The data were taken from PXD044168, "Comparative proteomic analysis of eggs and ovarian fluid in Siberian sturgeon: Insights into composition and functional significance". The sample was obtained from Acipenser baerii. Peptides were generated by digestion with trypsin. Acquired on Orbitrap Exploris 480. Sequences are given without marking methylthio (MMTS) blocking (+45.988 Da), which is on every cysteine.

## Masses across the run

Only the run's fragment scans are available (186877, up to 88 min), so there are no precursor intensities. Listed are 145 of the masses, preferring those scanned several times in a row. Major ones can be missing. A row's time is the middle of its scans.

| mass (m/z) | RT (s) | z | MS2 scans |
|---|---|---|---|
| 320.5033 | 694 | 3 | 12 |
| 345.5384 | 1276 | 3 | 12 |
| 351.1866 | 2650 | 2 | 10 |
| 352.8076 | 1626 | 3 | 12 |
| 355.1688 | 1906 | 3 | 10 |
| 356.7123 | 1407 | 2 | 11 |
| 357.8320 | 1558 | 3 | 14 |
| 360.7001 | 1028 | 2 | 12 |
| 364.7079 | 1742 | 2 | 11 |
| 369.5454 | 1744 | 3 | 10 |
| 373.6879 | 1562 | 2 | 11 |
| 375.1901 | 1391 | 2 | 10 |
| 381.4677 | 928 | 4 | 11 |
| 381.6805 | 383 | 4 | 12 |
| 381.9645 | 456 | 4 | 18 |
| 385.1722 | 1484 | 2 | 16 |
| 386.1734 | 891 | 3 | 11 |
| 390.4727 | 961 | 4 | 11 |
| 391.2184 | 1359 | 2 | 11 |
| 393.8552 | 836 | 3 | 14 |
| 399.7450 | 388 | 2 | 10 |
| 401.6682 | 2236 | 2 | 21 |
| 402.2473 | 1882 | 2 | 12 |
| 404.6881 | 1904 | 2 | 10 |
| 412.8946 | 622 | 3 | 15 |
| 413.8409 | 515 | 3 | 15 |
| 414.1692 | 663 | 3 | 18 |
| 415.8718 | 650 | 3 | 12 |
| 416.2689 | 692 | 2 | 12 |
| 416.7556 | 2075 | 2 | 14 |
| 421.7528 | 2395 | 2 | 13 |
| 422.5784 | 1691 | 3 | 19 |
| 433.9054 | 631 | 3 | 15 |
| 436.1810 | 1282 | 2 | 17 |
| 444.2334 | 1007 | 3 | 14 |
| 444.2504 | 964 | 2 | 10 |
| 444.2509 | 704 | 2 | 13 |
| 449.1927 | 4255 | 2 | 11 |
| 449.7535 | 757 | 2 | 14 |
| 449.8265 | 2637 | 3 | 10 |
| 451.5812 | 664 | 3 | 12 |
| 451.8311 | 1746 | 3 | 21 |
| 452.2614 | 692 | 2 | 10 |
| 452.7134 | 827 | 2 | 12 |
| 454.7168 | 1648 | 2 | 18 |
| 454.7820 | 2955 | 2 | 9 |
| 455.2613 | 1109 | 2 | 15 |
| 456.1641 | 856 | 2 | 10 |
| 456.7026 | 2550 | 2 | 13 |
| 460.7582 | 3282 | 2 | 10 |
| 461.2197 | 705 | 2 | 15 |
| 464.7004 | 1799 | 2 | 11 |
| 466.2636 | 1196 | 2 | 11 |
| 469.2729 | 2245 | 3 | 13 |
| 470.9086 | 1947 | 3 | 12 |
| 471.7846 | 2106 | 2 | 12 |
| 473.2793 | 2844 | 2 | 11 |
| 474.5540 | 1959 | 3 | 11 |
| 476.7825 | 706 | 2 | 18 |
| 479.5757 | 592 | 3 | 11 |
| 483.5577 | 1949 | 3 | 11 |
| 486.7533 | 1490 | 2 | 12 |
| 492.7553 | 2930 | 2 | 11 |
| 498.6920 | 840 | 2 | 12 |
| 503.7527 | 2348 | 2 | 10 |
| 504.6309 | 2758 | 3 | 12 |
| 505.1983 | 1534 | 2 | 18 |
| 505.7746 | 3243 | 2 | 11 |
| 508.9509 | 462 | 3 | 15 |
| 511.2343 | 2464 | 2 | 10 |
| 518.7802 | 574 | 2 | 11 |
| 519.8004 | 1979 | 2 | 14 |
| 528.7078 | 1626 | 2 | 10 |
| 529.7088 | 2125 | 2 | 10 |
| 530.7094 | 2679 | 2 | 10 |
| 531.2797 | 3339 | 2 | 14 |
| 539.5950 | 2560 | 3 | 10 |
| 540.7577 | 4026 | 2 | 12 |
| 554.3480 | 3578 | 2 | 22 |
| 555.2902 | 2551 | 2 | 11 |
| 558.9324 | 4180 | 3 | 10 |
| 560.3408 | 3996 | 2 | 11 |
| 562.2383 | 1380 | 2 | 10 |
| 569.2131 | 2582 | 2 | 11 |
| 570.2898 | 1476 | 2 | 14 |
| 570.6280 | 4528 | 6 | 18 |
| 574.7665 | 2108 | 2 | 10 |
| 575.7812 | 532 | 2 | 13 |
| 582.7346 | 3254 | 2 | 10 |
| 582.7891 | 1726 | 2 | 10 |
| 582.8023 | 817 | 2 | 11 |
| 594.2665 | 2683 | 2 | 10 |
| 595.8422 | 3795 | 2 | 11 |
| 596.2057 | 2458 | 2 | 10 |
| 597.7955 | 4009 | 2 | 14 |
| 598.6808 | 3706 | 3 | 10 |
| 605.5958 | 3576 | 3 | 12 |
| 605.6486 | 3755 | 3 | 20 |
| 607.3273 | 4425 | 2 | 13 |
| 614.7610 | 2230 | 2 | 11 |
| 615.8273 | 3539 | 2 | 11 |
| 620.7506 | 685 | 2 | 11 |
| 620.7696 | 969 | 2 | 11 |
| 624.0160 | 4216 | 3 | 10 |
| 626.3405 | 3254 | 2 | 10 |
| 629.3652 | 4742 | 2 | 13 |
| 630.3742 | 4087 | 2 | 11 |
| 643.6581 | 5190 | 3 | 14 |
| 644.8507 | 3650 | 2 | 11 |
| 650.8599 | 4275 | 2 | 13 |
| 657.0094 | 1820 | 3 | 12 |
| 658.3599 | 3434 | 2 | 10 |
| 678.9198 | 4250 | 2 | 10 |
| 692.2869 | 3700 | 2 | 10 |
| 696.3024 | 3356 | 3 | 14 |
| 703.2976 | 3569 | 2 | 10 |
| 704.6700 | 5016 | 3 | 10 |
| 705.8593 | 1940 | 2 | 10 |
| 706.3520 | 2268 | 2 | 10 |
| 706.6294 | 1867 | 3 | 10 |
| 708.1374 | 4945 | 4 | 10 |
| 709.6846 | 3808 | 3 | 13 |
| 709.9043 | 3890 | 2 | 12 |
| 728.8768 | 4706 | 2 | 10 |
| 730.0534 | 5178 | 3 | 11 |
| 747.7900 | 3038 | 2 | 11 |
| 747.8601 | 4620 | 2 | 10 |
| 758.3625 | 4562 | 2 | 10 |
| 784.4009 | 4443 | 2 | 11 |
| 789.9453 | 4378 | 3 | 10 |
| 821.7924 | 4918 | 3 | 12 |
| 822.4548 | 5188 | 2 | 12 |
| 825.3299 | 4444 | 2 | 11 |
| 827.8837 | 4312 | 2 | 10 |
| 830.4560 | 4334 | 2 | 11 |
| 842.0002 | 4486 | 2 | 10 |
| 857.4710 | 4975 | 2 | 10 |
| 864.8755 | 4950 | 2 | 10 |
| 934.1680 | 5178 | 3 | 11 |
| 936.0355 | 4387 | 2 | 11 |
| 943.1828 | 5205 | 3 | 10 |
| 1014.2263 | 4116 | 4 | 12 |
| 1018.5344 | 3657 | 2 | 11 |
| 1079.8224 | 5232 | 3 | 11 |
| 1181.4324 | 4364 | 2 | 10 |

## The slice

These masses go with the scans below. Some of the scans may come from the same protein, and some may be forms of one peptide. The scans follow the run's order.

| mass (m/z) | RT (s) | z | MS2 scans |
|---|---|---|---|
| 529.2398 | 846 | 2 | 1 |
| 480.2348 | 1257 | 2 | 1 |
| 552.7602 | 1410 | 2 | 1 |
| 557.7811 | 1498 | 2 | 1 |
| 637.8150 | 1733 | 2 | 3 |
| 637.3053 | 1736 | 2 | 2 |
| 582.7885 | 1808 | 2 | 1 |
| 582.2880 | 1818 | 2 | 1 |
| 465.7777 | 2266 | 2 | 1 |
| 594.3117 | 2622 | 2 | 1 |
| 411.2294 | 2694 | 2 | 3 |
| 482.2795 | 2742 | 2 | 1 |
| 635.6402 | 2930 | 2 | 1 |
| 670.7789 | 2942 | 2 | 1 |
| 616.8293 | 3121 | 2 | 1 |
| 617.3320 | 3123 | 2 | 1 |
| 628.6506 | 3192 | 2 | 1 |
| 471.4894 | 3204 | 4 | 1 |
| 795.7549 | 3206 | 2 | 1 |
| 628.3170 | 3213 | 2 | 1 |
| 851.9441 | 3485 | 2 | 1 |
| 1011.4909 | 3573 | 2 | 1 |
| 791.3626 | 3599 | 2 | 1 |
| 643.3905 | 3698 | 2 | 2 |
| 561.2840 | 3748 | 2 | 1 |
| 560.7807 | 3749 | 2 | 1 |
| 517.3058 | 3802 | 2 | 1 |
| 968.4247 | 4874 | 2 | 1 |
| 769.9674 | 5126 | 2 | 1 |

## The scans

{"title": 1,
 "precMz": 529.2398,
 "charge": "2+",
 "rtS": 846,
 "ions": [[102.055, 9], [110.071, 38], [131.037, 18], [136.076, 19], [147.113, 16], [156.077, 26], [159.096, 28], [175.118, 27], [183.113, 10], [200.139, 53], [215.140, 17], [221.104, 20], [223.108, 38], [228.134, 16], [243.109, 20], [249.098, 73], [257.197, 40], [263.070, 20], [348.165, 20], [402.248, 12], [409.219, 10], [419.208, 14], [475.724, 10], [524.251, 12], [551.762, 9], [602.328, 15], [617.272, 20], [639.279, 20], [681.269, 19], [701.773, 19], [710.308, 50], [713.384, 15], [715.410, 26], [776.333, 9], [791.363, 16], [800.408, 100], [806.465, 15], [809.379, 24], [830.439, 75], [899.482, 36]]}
Sequence: [-17.0265]-QHVADDYAR
How sure: 0.99
Competing matches: none found
Annotated peaks: y1 (175.118) | y3 (409.219) | y4 (524.251) | y5 (639.279) | y6 (710.308) | y7 (809.379) | b2 (249.098) | b3 (348.165) | b4 (419.208) | y7-H2O (791.363) | a2 (221.104) | imm(H) (110.071) | imm(Y) (136.076)

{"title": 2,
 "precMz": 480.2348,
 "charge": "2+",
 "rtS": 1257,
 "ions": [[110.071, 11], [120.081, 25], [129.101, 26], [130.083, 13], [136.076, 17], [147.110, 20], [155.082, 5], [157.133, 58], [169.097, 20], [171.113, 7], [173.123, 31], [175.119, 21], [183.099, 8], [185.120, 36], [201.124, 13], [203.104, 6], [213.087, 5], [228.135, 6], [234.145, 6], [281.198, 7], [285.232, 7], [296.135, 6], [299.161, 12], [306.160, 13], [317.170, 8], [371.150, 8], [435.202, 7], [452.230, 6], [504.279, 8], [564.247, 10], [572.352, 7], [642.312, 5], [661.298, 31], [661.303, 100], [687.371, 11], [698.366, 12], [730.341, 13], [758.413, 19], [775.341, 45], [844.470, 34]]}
Sequence: ALNPEEMR
How sure: 0.99
Competing matches: none found
Annotated peaks: y1 (175.119) | y2 (306.160) | y3 (435.202) | y4 (564.247) | y5 (661.298) | y6 (775.341) | a2 (157.133)

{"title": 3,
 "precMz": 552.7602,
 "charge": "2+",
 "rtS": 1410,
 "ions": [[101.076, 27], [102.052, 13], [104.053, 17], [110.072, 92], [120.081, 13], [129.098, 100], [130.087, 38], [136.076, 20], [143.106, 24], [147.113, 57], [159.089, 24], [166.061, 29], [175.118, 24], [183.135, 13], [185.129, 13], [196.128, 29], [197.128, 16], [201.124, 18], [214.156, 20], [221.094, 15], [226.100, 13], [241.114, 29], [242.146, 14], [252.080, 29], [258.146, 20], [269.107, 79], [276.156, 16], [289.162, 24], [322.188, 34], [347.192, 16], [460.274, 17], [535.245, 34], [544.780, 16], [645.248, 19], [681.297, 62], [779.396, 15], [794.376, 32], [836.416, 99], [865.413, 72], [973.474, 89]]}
Sequence: MHGGFDLAEK
How sure: 0.99
Competing matches: none found
Annotated peaks: y1 (147.113) | y2 (276.156) | y3 (347.192) | y4 (460.274) | y7 (779.396) | y8 (836.416) | y9 (973.474) | b2 (269.107) | b6 (645.248) | y1-NH3 (130.087) | y2-H2O (258.146) | a2 (241.114) | int LA (185.129) | imm(M) (104.053) | imm(H) (110.072) | imm(F) (120.081)

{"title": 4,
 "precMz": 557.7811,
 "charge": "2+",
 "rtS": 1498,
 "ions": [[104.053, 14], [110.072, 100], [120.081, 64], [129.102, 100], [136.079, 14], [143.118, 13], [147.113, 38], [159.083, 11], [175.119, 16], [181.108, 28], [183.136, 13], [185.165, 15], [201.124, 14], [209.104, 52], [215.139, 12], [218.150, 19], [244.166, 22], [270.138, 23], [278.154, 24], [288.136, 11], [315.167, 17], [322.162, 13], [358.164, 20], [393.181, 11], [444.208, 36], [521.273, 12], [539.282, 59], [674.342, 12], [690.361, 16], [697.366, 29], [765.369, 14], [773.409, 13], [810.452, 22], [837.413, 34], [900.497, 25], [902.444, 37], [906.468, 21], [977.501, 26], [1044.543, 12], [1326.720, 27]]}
Sequence: HALEGLTDMK
How sure: 0.99
Competing matches: none found
Annotated peaks: y1 (147.113) | y2 (278.154) | y3 (393.181) | y8 (906.468) | y9 (977.501) | b2 (209.104) | b8 (837.413) | y1-H2O (129.102) | a2 (181.108) | imm(M) (104.053) | imm(H) (110.072)

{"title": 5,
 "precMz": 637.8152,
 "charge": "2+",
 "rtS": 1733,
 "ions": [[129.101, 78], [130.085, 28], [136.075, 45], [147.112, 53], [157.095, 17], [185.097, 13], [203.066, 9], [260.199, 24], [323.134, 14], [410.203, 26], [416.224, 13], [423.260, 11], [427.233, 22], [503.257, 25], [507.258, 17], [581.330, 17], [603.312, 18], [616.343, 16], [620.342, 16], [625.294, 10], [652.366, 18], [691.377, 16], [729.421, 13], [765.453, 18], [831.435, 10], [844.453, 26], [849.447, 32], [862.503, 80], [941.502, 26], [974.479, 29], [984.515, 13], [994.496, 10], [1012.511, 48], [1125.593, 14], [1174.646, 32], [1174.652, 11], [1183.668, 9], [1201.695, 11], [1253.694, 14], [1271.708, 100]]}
Sequence: SDEPDLISPGSR isolated at M+2
How sure: 0.90
Competing matches: none found
Annotated peaks: y4 (416.224) | y5 (503.257) | y6 (616.343) | y7 (729.421) | y8 (844.453) | y9 (941.502) | b2 (203.066)

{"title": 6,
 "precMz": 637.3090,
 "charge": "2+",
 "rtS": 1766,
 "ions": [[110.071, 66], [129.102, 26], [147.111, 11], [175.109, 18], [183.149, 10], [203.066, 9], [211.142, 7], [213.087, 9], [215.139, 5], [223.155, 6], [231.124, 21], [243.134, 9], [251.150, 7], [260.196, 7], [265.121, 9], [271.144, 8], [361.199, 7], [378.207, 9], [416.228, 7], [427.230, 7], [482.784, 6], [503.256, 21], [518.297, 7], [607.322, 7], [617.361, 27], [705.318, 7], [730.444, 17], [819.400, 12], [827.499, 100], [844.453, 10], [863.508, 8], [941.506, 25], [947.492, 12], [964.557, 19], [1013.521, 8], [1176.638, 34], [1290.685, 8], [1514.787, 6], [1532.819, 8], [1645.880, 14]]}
Sequence: SDEPDLISPGSR isolated at M+1
How sure: 0.90
Competing matches: none found
Annotated peaks: y4 (416.228) | y5 (503.256) | y8 (844.453) | y9 (941.506) | b2 (203.066)

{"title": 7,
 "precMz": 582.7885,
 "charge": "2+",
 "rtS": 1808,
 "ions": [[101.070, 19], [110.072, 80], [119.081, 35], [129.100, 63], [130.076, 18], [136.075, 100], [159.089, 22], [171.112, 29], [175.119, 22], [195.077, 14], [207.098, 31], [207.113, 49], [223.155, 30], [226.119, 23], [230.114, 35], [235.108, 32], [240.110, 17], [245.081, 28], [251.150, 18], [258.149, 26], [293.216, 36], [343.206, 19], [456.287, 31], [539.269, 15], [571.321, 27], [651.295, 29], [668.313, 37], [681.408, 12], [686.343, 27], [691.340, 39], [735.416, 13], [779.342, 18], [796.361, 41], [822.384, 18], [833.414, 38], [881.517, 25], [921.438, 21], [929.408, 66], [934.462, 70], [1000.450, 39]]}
Sequence: TQTFDDLPAR isolated at M+1
How sure: 0.99
Competing matches: none found
Annotated peaks: y1 (175.119) | y3 (343.206) | y4 (456.287) | y5 (571.321) | y6 (686.343) | y7 (833.414) | y8 (934.462) | b2 (230.114) | imm(Q) (101.070)

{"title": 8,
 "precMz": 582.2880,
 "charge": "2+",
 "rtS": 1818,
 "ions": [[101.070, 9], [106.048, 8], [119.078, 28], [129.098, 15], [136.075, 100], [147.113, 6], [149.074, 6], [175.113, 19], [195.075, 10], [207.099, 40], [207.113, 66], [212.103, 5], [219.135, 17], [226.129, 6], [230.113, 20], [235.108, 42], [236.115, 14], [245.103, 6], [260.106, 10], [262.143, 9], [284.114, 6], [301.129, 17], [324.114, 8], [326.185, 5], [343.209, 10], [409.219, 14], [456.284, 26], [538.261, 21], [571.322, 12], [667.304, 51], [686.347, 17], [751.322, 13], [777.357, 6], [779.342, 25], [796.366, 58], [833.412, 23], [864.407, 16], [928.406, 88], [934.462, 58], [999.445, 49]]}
Sequence: TQTFDDLPAR
How sure: 0.95
Competing matches: none found
Annotated peaks: y3 (343.209) | y5 (571.322) | y6 (686.347) | y7 (833.412) | y8 (934.462) | b2 (230.113) | y3-NH3 (326.185) | b2-H2O (212.103) | imm(Q) (101.070)

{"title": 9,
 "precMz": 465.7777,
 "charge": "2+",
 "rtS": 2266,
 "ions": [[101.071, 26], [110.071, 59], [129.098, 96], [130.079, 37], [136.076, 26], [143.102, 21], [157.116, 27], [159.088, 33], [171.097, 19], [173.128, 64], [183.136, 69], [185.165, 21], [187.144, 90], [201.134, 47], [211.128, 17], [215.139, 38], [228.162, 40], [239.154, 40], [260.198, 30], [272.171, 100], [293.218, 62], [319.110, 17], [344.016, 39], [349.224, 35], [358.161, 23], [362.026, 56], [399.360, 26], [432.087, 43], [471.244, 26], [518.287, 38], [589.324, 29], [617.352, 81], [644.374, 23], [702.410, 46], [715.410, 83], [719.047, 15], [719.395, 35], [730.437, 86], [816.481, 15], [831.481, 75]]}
Sequence: VTLVEEIK
How sure: 0.90
Competing matches: none found
Annotated peaks: y2 (260.198) | y4 (518.287) | y5 (617.352) | y6 (730.437) | y7 (831.481) | a2 (173.128) | int VEE (358.161) | int LVEE (471.244)

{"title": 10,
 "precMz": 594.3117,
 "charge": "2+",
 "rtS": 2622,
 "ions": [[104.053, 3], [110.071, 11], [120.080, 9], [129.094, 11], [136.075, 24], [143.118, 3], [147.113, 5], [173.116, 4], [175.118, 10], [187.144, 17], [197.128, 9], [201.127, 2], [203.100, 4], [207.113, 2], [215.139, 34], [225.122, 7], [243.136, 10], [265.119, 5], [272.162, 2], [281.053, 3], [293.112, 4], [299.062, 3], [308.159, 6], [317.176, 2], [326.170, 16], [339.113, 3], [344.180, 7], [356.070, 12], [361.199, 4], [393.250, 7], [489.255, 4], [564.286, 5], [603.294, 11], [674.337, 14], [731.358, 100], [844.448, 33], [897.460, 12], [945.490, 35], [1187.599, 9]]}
Sequence: ELTLGANQWR
How sure: 0.99
Competing matches: none found
Annotated peaks: y1 (175.118) | y2 (361.199) | y3 (489.255) | y4 (603.294) | y5 (674.337) | y6 (731.358) | y7 (844.448) | y8 (945.490) | b2 (243.136) | b3 (344.180) | b2-H2O (225.122) | b3-H2O (326.170) | a2 (215.139) | int TLG (272.162)

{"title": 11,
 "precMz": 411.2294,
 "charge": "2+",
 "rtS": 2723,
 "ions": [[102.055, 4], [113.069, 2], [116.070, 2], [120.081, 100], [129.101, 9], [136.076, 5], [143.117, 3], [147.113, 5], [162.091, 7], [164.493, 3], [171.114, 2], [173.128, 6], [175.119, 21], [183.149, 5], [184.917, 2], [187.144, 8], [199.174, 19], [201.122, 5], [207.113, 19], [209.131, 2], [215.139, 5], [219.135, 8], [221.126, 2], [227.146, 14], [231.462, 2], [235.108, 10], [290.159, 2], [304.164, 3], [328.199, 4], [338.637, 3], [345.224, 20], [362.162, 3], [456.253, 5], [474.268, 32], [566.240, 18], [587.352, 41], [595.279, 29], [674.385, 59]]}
Sequence: FSIEGLR
How sure: 0.99
Competing matches: none found
Annotated peaks: y1 (175.119) | y3 (345.224) | y4 (474.268) | y5 (587.352) | y6 (674.385) | b2 (235.108) | y3-NH3 (328.199) | y4-H2O (456.253) | a2 (207.113) | int GL-CO (143.117) | int GL (171.114) | int SI-CO (173.128) | int SI (201.122) | imm(E) (102.055) | imm(F) (120.081)

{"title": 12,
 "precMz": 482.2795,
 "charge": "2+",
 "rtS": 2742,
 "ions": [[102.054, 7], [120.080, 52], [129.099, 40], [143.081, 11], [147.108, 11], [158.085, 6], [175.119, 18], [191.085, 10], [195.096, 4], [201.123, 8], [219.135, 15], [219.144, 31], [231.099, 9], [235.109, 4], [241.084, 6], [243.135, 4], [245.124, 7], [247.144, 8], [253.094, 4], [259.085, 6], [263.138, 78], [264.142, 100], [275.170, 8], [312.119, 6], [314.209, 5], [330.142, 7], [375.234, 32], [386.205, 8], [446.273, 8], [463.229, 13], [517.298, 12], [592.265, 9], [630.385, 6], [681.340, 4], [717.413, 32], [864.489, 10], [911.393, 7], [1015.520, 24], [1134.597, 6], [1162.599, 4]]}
Sequence: VFSILEQK
How sure: 0.99
Competing matches: none found
Annotated peaks: y2 (275.170) | y4 (517.298) | y5 (630.385) | y6 (717.413) | y7 (864.489) | b2 (247.144) | y3-H2O (386.205) | int SIL (314.209) | imm(E) (102.054) | imm(F) (120.080)

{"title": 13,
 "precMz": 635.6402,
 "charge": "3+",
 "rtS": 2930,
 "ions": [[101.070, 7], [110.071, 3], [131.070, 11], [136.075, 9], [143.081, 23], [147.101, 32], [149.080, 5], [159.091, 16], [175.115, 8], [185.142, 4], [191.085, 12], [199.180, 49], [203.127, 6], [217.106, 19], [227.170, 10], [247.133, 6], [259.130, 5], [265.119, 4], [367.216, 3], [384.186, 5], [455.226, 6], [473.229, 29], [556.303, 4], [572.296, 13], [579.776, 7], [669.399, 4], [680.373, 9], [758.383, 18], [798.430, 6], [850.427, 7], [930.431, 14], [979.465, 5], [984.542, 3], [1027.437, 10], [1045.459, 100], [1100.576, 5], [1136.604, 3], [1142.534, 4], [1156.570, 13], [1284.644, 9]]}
Sequence: SMGGSSIQDGSVELMLHR isolated at M+1
How sure: 0.90
Competing matches: none found
Annotated peaks: y4 (556.303) | y5 (669.399) | y6 (798.430) | y8 (984.542) | y10 (1156.570) | y11 (1284.644) | a2 (191.085) | imm(Q) (101.070) | imm(H) (110.071)

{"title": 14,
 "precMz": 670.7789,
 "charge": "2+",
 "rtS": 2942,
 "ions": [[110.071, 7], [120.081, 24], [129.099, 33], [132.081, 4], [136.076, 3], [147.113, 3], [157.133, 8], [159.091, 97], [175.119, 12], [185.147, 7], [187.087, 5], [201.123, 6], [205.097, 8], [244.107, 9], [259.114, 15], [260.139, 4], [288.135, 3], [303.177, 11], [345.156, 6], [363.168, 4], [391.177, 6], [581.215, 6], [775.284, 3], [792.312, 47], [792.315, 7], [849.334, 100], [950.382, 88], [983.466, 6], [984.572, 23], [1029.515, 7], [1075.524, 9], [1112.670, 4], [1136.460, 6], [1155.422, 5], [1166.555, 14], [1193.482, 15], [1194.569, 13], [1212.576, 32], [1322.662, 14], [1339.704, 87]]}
Sequence: FGWTGPNCEQR
How sure: 0.99
Competing matches: none found
Annotated peaks: y1 (175.119) | y2 (303.177) | y4 (581.215) | y6 (792.312) | y7 (849.334) | y8 (950.382) | y9 (1136.460) | y10 (1193.482) | b2 (205.097) | b3 (391.177) | y6-NH3 (775.284) | b2-H2O (187.087) | int GW (244.107) | int WT-CO (260.139) | int WT (288.135) | int GWT (345.156) | imm(F) (120.081) | imm(W) (159.091)

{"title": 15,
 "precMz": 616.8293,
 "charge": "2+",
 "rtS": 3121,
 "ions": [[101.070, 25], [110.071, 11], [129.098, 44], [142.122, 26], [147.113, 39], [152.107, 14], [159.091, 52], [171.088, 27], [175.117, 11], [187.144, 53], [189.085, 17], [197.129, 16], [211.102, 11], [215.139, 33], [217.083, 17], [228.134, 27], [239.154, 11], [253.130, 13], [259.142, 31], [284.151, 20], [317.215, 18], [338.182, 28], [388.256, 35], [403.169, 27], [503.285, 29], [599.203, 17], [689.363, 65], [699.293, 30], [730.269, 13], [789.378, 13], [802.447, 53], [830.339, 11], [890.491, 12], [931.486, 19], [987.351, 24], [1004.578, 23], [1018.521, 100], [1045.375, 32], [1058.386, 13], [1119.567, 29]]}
Sequence: LTSELWDAGIK
How sure: 0.99
Competing matches: none found
Annotated peaks: y1 (147.113) | y3 (317.215) | y4 (388.256) | y5 (503.285) | y6 (689.363) | y7 (802.447) | y8 (931.486) | y9 (1018.521) | y10 (1119.567) | b2 (215.139) | b2-H2O (197.129) | a2 (187.144) | int TS (189.085) | int SE (217.083) | imm(W) (159.091)

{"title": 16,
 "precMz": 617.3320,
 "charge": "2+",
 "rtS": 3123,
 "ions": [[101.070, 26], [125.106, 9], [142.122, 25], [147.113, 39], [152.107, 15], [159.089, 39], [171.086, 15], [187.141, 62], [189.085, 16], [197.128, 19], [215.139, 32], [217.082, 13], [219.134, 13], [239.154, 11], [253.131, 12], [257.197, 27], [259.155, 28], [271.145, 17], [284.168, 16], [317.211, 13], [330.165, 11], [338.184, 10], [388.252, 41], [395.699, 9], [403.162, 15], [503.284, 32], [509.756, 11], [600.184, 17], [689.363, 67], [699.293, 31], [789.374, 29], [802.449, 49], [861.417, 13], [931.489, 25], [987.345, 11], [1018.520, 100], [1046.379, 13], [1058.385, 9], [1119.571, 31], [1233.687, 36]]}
Sequence: LTSELWDAGIK isolated at M+1
How sure: 0.99
Competing matches: none found
Annotated peaks: y1 (147.113) | y4 (388.252) | y5 (503.284) | y6 (689.363) | y7 (802.449) | y8 (931.489) | y9 (1018.520) | y10 (1119.571) | b2 (215.139) | b2-H2O (197.128) | int TS (189.085) | int SE (217.082) | int SEL (330.165) | imm(W) (159.089)

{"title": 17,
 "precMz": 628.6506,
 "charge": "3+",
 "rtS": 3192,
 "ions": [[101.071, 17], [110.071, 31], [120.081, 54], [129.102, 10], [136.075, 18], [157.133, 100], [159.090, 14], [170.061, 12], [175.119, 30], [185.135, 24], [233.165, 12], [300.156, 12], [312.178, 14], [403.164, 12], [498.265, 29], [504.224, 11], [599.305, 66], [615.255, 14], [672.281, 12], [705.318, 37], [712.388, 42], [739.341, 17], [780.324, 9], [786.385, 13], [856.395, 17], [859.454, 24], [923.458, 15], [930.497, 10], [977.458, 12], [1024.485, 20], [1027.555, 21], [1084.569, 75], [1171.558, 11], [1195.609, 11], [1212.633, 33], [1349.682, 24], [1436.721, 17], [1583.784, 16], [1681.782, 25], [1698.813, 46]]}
Sequence: AIDFSHQGPAFITWHR isolated at M+1
How sure: 0.99
Competing matches: none found
Annotated peaks: y1 (175.119) | y2 (312.178) | y4 (599.305) | y5 (712.388) | y6 (859.454) | y7 (930.497) | y8 (1027.555) | y9 (1084.569) | y10 (1212.633) | y11 (1349.682) | y12 (1436.721) | y13 (1583.784) | y14 (1698.813) | b3 (300.156) | b8 (856.395) | b10 (1024.485) | b11 (1171.558) | b14++ (786.385) | y10-NH3 (1195.609) | y14-NH3 (1681.782) | a2 (157.133) | imm(Q) (101.071) | imm(H) (110.071) | imm(F) (120.081) | imm(W) (159.090)

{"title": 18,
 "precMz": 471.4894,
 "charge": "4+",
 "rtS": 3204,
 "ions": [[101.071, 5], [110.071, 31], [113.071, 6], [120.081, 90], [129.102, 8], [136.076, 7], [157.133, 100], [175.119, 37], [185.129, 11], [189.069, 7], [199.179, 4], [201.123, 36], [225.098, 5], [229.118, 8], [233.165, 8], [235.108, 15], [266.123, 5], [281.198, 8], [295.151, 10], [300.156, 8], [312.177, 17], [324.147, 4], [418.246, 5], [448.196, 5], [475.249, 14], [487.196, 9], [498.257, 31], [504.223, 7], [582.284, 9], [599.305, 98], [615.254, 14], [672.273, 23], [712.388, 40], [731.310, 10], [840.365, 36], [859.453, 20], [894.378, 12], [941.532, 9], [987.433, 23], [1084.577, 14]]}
Sequence: AIDFSHQGPAFITWHR
How sure: 0.99
Competing matches: none found
Annotated peaks: y1 (175.119) | y2 (312.177) | y3 (498.257) | y4 (599.305) | y5 (712.388) | y6 (859.453) | y9 (1084.577) | b2 (185.129) | b3 (300.156) | y2-NH3 (295.151) | y4-NH3 (582.284) | a2 (157.133) | int ID-CO (201.123) | int SH (225.098) | int ID (229.118) | int FS (235.108) | int HQ (266.123) | int WH (324.147) | int DFSH (487.196) | imm(Q) (101.071) | imm(H) (110.071) | imm(F) (120.081)

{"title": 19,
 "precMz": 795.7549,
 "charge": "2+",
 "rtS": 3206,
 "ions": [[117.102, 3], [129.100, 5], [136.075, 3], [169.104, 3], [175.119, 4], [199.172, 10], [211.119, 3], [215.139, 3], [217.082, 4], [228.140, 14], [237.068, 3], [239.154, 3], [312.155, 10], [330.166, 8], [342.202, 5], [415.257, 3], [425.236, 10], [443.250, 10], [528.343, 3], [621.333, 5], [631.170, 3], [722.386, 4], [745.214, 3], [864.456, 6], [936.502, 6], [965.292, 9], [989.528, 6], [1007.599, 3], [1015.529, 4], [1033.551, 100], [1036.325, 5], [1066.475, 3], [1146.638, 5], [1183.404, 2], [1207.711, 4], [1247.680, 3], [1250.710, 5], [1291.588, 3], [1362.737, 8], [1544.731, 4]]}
Sequence: CSGNFAGYNCGECK
How sure: 0.90
Competing matches: none found
Annotated peaks: y5 (631.170) | y6 (745.214) | y8 (965.292) | y10 (1183.404) | imm(Y) (136.075)

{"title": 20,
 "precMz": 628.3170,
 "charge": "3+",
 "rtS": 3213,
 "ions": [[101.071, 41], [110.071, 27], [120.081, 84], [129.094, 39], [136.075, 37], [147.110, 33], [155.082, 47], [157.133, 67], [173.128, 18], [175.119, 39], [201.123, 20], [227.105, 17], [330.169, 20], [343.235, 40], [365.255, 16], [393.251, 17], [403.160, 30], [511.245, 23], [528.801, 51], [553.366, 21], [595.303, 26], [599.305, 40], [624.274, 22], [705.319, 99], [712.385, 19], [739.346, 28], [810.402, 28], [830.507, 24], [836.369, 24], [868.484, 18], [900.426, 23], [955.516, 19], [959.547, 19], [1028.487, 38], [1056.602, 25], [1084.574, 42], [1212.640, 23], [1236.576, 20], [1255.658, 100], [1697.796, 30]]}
The same neutral mass as scan 18, at another charge and at about the same time. Shared peaks include scan 18's y1, y4, y5 and y9.
Sequence: AIDFSHQGPAFITWHR
How sure: 0.90
Competing matches: none found
Annotated peaks: y1 (175.119) | y4 (599.305) | y5 (712.385) | y9 (1084.574) | y10 (1212.640) | a2 (157.133) | imm(Q) (101.071) | imm(H) (110.071) | imm(F) (120.081)

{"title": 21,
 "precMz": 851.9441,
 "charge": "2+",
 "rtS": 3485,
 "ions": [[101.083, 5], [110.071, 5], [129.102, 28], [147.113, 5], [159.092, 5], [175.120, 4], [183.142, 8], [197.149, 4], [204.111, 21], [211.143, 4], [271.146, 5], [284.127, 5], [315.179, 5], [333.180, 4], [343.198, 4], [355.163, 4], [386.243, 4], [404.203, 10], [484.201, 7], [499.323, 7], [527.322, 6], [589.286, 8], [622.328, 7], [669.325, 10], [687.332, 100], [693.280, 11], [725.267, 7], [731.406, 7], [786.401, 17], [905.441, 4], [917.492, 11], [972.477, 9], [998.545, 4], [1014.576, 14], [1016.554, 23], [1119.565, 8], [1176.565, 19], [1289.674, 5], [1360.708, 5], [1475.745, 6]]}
Sequence: TPSKIGSVM[+15.9949]HVMMLR
How sure: 0.45
Competing matches: TPSKIGSVMHVMM[+15.9949]LR (confidence 0.10); TPSKIGSVMHVM[+15.9949]MLR (confidence 0.10); something unlisted (confidence 0.35)
These differ only in where the modification sits.
Annotated peaks, taking the likeliest candidate: y1 (175.120) | y6 (786.401) | y9 (1119.565) | y10 (1176.565) | y11 (1289.674) | b5 (527.322) | b9 (917.492) | imm(H) (110.071)

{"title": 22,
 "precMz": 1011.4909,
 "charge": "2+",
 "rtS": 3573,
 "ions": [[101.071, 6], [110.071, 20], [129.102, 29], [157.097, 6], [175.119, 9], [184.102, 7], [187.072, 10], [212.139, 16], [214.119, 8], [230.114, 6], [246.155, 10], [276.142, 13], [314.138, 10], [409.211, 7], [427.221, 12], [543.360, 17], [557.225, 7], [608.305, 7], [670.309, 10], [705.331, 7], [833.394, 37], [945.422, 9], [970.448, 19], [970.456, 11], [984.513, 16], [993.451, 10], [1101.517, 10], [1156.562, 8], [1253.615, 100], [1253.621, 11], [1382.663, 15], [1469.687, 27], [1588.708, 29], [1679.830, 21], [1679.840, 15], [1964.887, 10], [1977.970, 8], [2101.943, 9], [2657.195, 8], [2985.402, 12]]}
Sequence: GVGEPLSEPGDYYDGLVVR
How sure: 0.99
Competing matches: none found
Annotated peaks: y1 (175.119) | y5 (543.360) | y8 (984.513) | y10 (1156.562) | y11 (1253.615) | y12 (1382.663) | y13 (1469.687) | y15 (1679.830) | b2 (157.097) | b3 (214.119) | a2 (129.102) | int GE (187.072) | int EPLS (427.221)

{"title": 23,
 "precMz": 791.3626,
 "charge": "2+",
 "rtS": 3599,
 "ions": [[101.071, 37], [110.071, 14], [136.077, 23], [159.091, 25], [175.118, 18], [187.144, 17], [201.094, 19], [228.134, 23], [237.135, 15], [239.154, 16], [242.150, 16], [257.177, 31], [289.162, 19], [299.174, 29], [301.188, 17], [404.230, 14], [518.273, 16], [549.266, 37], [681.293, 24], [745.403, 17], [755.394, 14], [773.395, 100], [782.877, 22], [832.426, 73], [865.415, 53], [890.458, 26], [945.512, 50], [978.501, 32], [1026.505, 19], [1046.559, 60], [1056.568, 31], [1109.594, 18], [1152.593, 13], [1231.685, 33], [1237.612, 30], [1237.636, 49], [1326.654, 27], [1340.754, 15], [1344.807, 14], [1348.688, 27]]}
Sequence: EACWTISNITAGNR
How sure: 0.95
Competing matches: none found
Annotated peaks: y1 (175.118) | y2 (289.162) | y5 (518.273) | y8 (832.426) | y9 (945.512) | y10 (1046.559) | imm(W) (159.091)

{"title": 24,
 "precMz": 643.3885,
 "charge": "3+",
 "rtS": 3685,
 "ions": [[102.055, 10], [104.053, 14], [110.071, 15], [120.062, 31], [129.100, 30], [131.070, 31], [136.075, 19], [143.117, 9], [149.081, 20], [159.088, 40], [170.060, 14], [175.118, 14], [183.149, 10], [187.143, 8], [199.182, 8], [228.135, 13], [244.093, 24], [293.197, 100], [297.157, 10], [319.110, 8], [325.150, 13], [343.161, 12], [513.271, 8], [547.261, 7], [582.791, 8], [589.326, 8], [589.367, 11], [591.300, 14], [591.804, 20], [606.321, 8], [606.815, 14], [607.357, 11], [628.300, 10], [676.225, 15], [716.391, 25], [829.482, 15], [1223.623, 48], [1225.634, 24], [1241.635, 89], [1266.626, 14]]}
Sequence: no confident match

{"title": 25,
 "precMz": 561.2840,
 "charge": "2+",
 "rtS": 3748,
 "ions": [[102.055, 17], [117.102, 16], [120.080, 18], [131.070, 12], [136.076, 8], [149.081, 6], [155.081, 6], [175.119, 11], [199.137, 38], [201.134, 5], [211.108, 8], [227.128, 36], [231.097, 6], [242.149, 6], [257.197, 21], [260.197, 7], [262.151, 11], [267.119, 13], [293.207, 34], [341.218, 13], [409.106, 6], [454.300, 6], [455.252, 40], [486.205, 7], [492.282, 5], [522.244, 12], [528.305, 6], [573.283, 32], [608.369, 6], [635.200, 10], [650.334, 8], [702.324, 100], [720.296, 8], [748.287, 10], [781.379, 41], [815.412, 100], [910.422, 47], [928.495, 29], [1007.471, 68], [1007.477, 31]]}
Sequence: IPEMQCLLK isolated at M+1
How sure: 0.99
Competing matches: none found
Annotated peaks: y2 (260.197) | y5 (650.334) | y6 (781.379) | y7 (910.422) | y8 (1007.471) | b6 (748.287) | int MQC (409.106) | int PEMQ (486.205) | int PEMQC (635.200) | imm(E) (102.055)

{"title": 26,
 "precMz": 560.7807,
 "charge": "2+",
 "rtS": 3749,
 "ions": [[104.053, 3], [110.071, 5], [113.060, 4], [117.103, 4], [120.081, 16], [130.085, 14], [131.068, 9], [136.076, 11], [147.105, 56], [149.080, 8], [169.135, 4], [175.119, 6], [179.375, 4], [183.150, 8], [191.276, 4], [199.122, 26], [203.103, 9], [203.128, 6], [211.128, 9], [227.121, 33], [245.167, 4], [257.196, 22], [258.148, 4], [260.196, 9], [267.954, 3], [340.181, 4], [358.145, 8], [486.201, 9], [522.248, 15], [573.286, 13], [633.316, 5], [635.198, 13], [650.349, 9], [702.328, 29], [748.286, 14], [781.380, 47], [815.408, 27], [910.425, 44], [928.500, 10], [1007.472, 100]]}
Sequence: IPEMQCLLK
How sure: 0.99
Competing matches: none found
Annotated peaks: y2 (260.196) | y5 (650.349) | y6 (781.380) | y7 (910.425) | y8 (1007.472) | b3 (340.181) | b6 (748.286) | y1-NH3 (130.085) | y5-NH3 (633.316) | a2 (183.150) | int PEM (358.145) | int PEMQ (486.201) | int PEMQC (635.198) | imm(M) (104.053)

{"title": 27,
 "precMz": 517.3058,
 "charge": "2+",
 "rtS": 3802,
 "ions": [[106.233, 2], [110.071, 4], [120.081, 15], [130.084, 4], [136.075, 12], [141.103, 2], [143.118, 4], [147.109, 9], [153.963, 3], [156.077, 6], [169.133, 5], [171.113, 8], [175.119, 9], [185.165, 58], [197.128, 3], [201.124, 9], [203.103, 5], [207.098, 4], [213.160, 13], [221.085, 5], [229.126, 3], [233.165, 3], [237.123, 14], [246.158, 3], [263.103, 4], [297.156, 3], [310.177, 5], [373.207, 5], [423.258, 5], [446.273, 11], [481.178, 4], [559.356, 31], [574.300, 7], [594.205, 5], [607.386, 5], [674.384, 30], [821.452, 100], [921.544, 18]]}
Sequence: VIFDLSLAR
How sure: 0.99
Competing matches: none found
Annotated peaks: y1 (175.119) | y2 (246.158) | y4 (446.273) | y5 (559.356) | y6 (674.384) | y7 (821.452) | b2 (213.160) | y2-NH3 (229.126) | a2 (185.165) | int LS (201.124) | int FD (263.103) | imm(F) (120.081)

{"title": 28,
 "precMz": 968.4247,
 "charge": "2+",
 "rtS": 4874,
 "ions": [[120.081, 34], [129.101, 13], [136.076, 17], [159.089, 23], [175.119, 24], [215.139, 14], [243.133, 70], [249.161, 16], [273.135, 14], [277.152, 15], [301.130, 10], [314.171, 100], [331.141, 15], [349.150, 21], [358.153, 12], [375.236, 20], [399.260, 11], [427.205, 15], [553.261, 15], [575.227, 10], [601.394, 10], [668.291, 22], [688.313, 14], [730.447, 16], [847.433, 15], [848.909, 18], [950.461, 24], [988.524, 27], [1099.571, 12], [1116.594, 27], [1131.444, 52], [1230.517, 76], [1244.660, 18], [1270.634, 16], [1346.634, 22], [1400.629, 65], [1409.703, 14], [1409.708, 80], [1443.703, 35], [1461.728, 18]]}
Sequence: FSNWGIVCNSLDEYNK isolated at M+1
How sure: 0.90
Competing matches: none found
Annotated peaks: y4 (553.261) | y5 (668.291) | y9 (1131.444) | y10 (1230.517) | y12 (1400.629) | b3 (349.150) | b3-H2O (331.141) | b5-NH3 (575.227) | b6-NH3 (688.313) | int NWG (358.153) | imm(F) (120.081) | imm(Y) (136.076) | imm(W) (159.089)

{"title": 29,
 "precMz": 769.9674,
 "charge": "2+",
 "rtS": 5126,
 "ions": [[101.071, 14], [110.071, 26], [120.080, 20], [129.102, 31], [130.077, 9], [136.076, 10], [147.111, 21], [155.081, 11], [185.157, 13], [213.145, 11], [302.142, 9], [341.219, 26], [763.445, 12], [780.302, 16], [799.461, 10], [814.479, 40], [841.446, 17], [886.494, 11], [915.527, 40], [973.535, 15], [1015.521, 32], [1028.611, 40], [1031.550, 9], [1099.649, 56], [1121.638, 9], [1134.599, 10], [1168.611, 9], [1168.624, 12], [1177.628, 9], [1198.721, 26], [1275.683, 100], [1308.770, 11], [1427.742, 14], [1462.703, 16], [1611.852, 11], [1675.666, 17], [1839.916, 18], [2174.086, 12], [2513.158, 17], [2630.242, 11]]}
Sequence: IVQVALTGLENILR
How sure: 0.90
Competing matches: none found
Annotated peaks: y7 (814.479) | y8 (915.527) | y9 (1028.611) | y10 (1099.649) | y11 (1198.721) | b3 (341.219) | y12-H2O (1308.770) | imm(Q) (101.071)

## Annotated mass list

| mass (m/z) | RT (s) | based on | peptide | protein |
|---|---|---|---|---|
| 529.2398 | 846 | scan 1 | [-17.0265]-QHVADDYAR | MAN2B1 |
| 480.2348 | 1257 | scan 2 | ALNPEEMR | KPNA6 |
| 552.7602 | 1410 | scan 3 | MHGGFDLAEK | hars |
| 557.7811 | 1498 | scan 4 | HALEGLTDMK | hars |
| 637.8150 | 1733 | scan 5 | SDEPDLISPGSR isolated at M+2 | DCT |
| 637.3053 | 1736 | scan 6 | SDEPDLISPGSR isolated at M+1 | DCT |
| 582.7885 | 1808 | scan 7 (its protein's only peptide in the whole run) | TQTFDDLPAR isolated at M+1 | E3 ubiquitin-protein ligase RNF13 (A0A444TWY6) (rests on one peptide) |
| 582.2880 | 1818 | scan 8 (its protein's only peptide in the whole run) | TQTFDDLPAR | E3 ubiquitin-protein ligase RNF13 (A0A444TWY6) (rests on one peptide) |
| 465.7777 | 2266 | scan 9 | VTLVEEIK | hars |
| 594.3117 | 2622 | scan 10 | ELTLGANQWR | MAN2B1 |
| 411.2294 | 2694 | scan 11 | FSIEGLR | MAN2B1 |
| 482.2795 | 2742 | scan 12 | VFSILEQK | hars |
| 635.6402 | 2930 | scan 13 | SMGGSSIQDGSVELMLHR isolated at M+1 | MAN2B1 |
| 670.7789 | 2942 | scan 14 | FGWTGPNCEQR | DCT |
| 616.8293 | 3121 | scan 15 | LTSELWDAGIK | hars |
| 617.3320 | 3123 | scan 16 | LTSELWDAGIK isolated at M+1 | hars |
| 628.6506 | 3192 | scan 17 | AIDFSHQGPAFITWHR isolated at M+1 | DCT |
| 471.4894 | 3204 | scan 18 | AIDFSHQGPAFITWHR | DCT |
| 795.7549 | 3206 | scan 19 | CSGNFAGYNCGECK | DCT |
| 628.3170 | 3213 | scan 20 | AIDFSHQGPAFITWHR | DCT |
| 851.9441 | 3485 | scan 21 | TPSKIGSVM[+15.9949]HVMMLR (only a guess) | Glycine N-acyltransferase-like protein 3 (A0A444UEN4), if the peptide is right |
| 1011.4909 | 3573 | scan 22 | GVGEPLSEPGDYYDGLVVR | MAN2B1 |
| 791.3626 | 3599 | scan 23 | EACWTISNITAGNR | KPNA6 |
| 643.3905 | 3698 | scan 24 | no label | - |
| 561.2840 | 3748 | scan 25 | IPEMQCLLK isolated at M+1 | Glycine N-acyltransferase-like protein 3 (A0A444UEN4) |
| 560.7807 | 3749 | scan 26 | IPEMQCLLK | Glycine N-acyltransferase-like protein 3 (A0A444UEN4) |
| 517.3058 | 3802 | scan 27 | VIFDLSLAR | hars |
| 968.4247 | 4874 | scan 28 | FSNWGIVCNSLDEYNK isolated at M+1 | DCT |
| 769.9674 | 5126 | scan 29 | IVQVALTGLENILR | KPNA6 |

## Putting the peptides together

- Scans 1, 10, 11, 13 and 22: 5 peptides of Alpha-mannosidase (MAN2B1, A0AAD8CP13, Acipenser oxyrinchus). These scans cover residues 437-445, 783-800, 809-827 and 923-939 of its 987 residues.
- Scans 2, 23 and 29: 3 peptides of Importin subunit alpha (KPNA6, A0AAD8CUR2, Acipenser oxyrinchus). These scans cover residues 21-28, 356-369 and 438-451 of its 537 residues.
- Scans 3, 4, 9, 12, 15, 16 and 27: 6 peptides of histidine--tRNA ligase (hars, A0AAD8CZT4, Acipenser oxyrinchus). These scans cover residues 273-282, 294-303, 318-326, 390-397, 428-438 and 493-500 of its 506 residues.
- Scans 5, 6, 14, 17, 18, 19, 20 and 28: 5 peptides of L-dopachrome tautomerase (DCT, A0AAD8LKU1, Acipenser oxyrinchus). These scans cover residues 95-119, 204-219 and 265-292 of its 515 residues.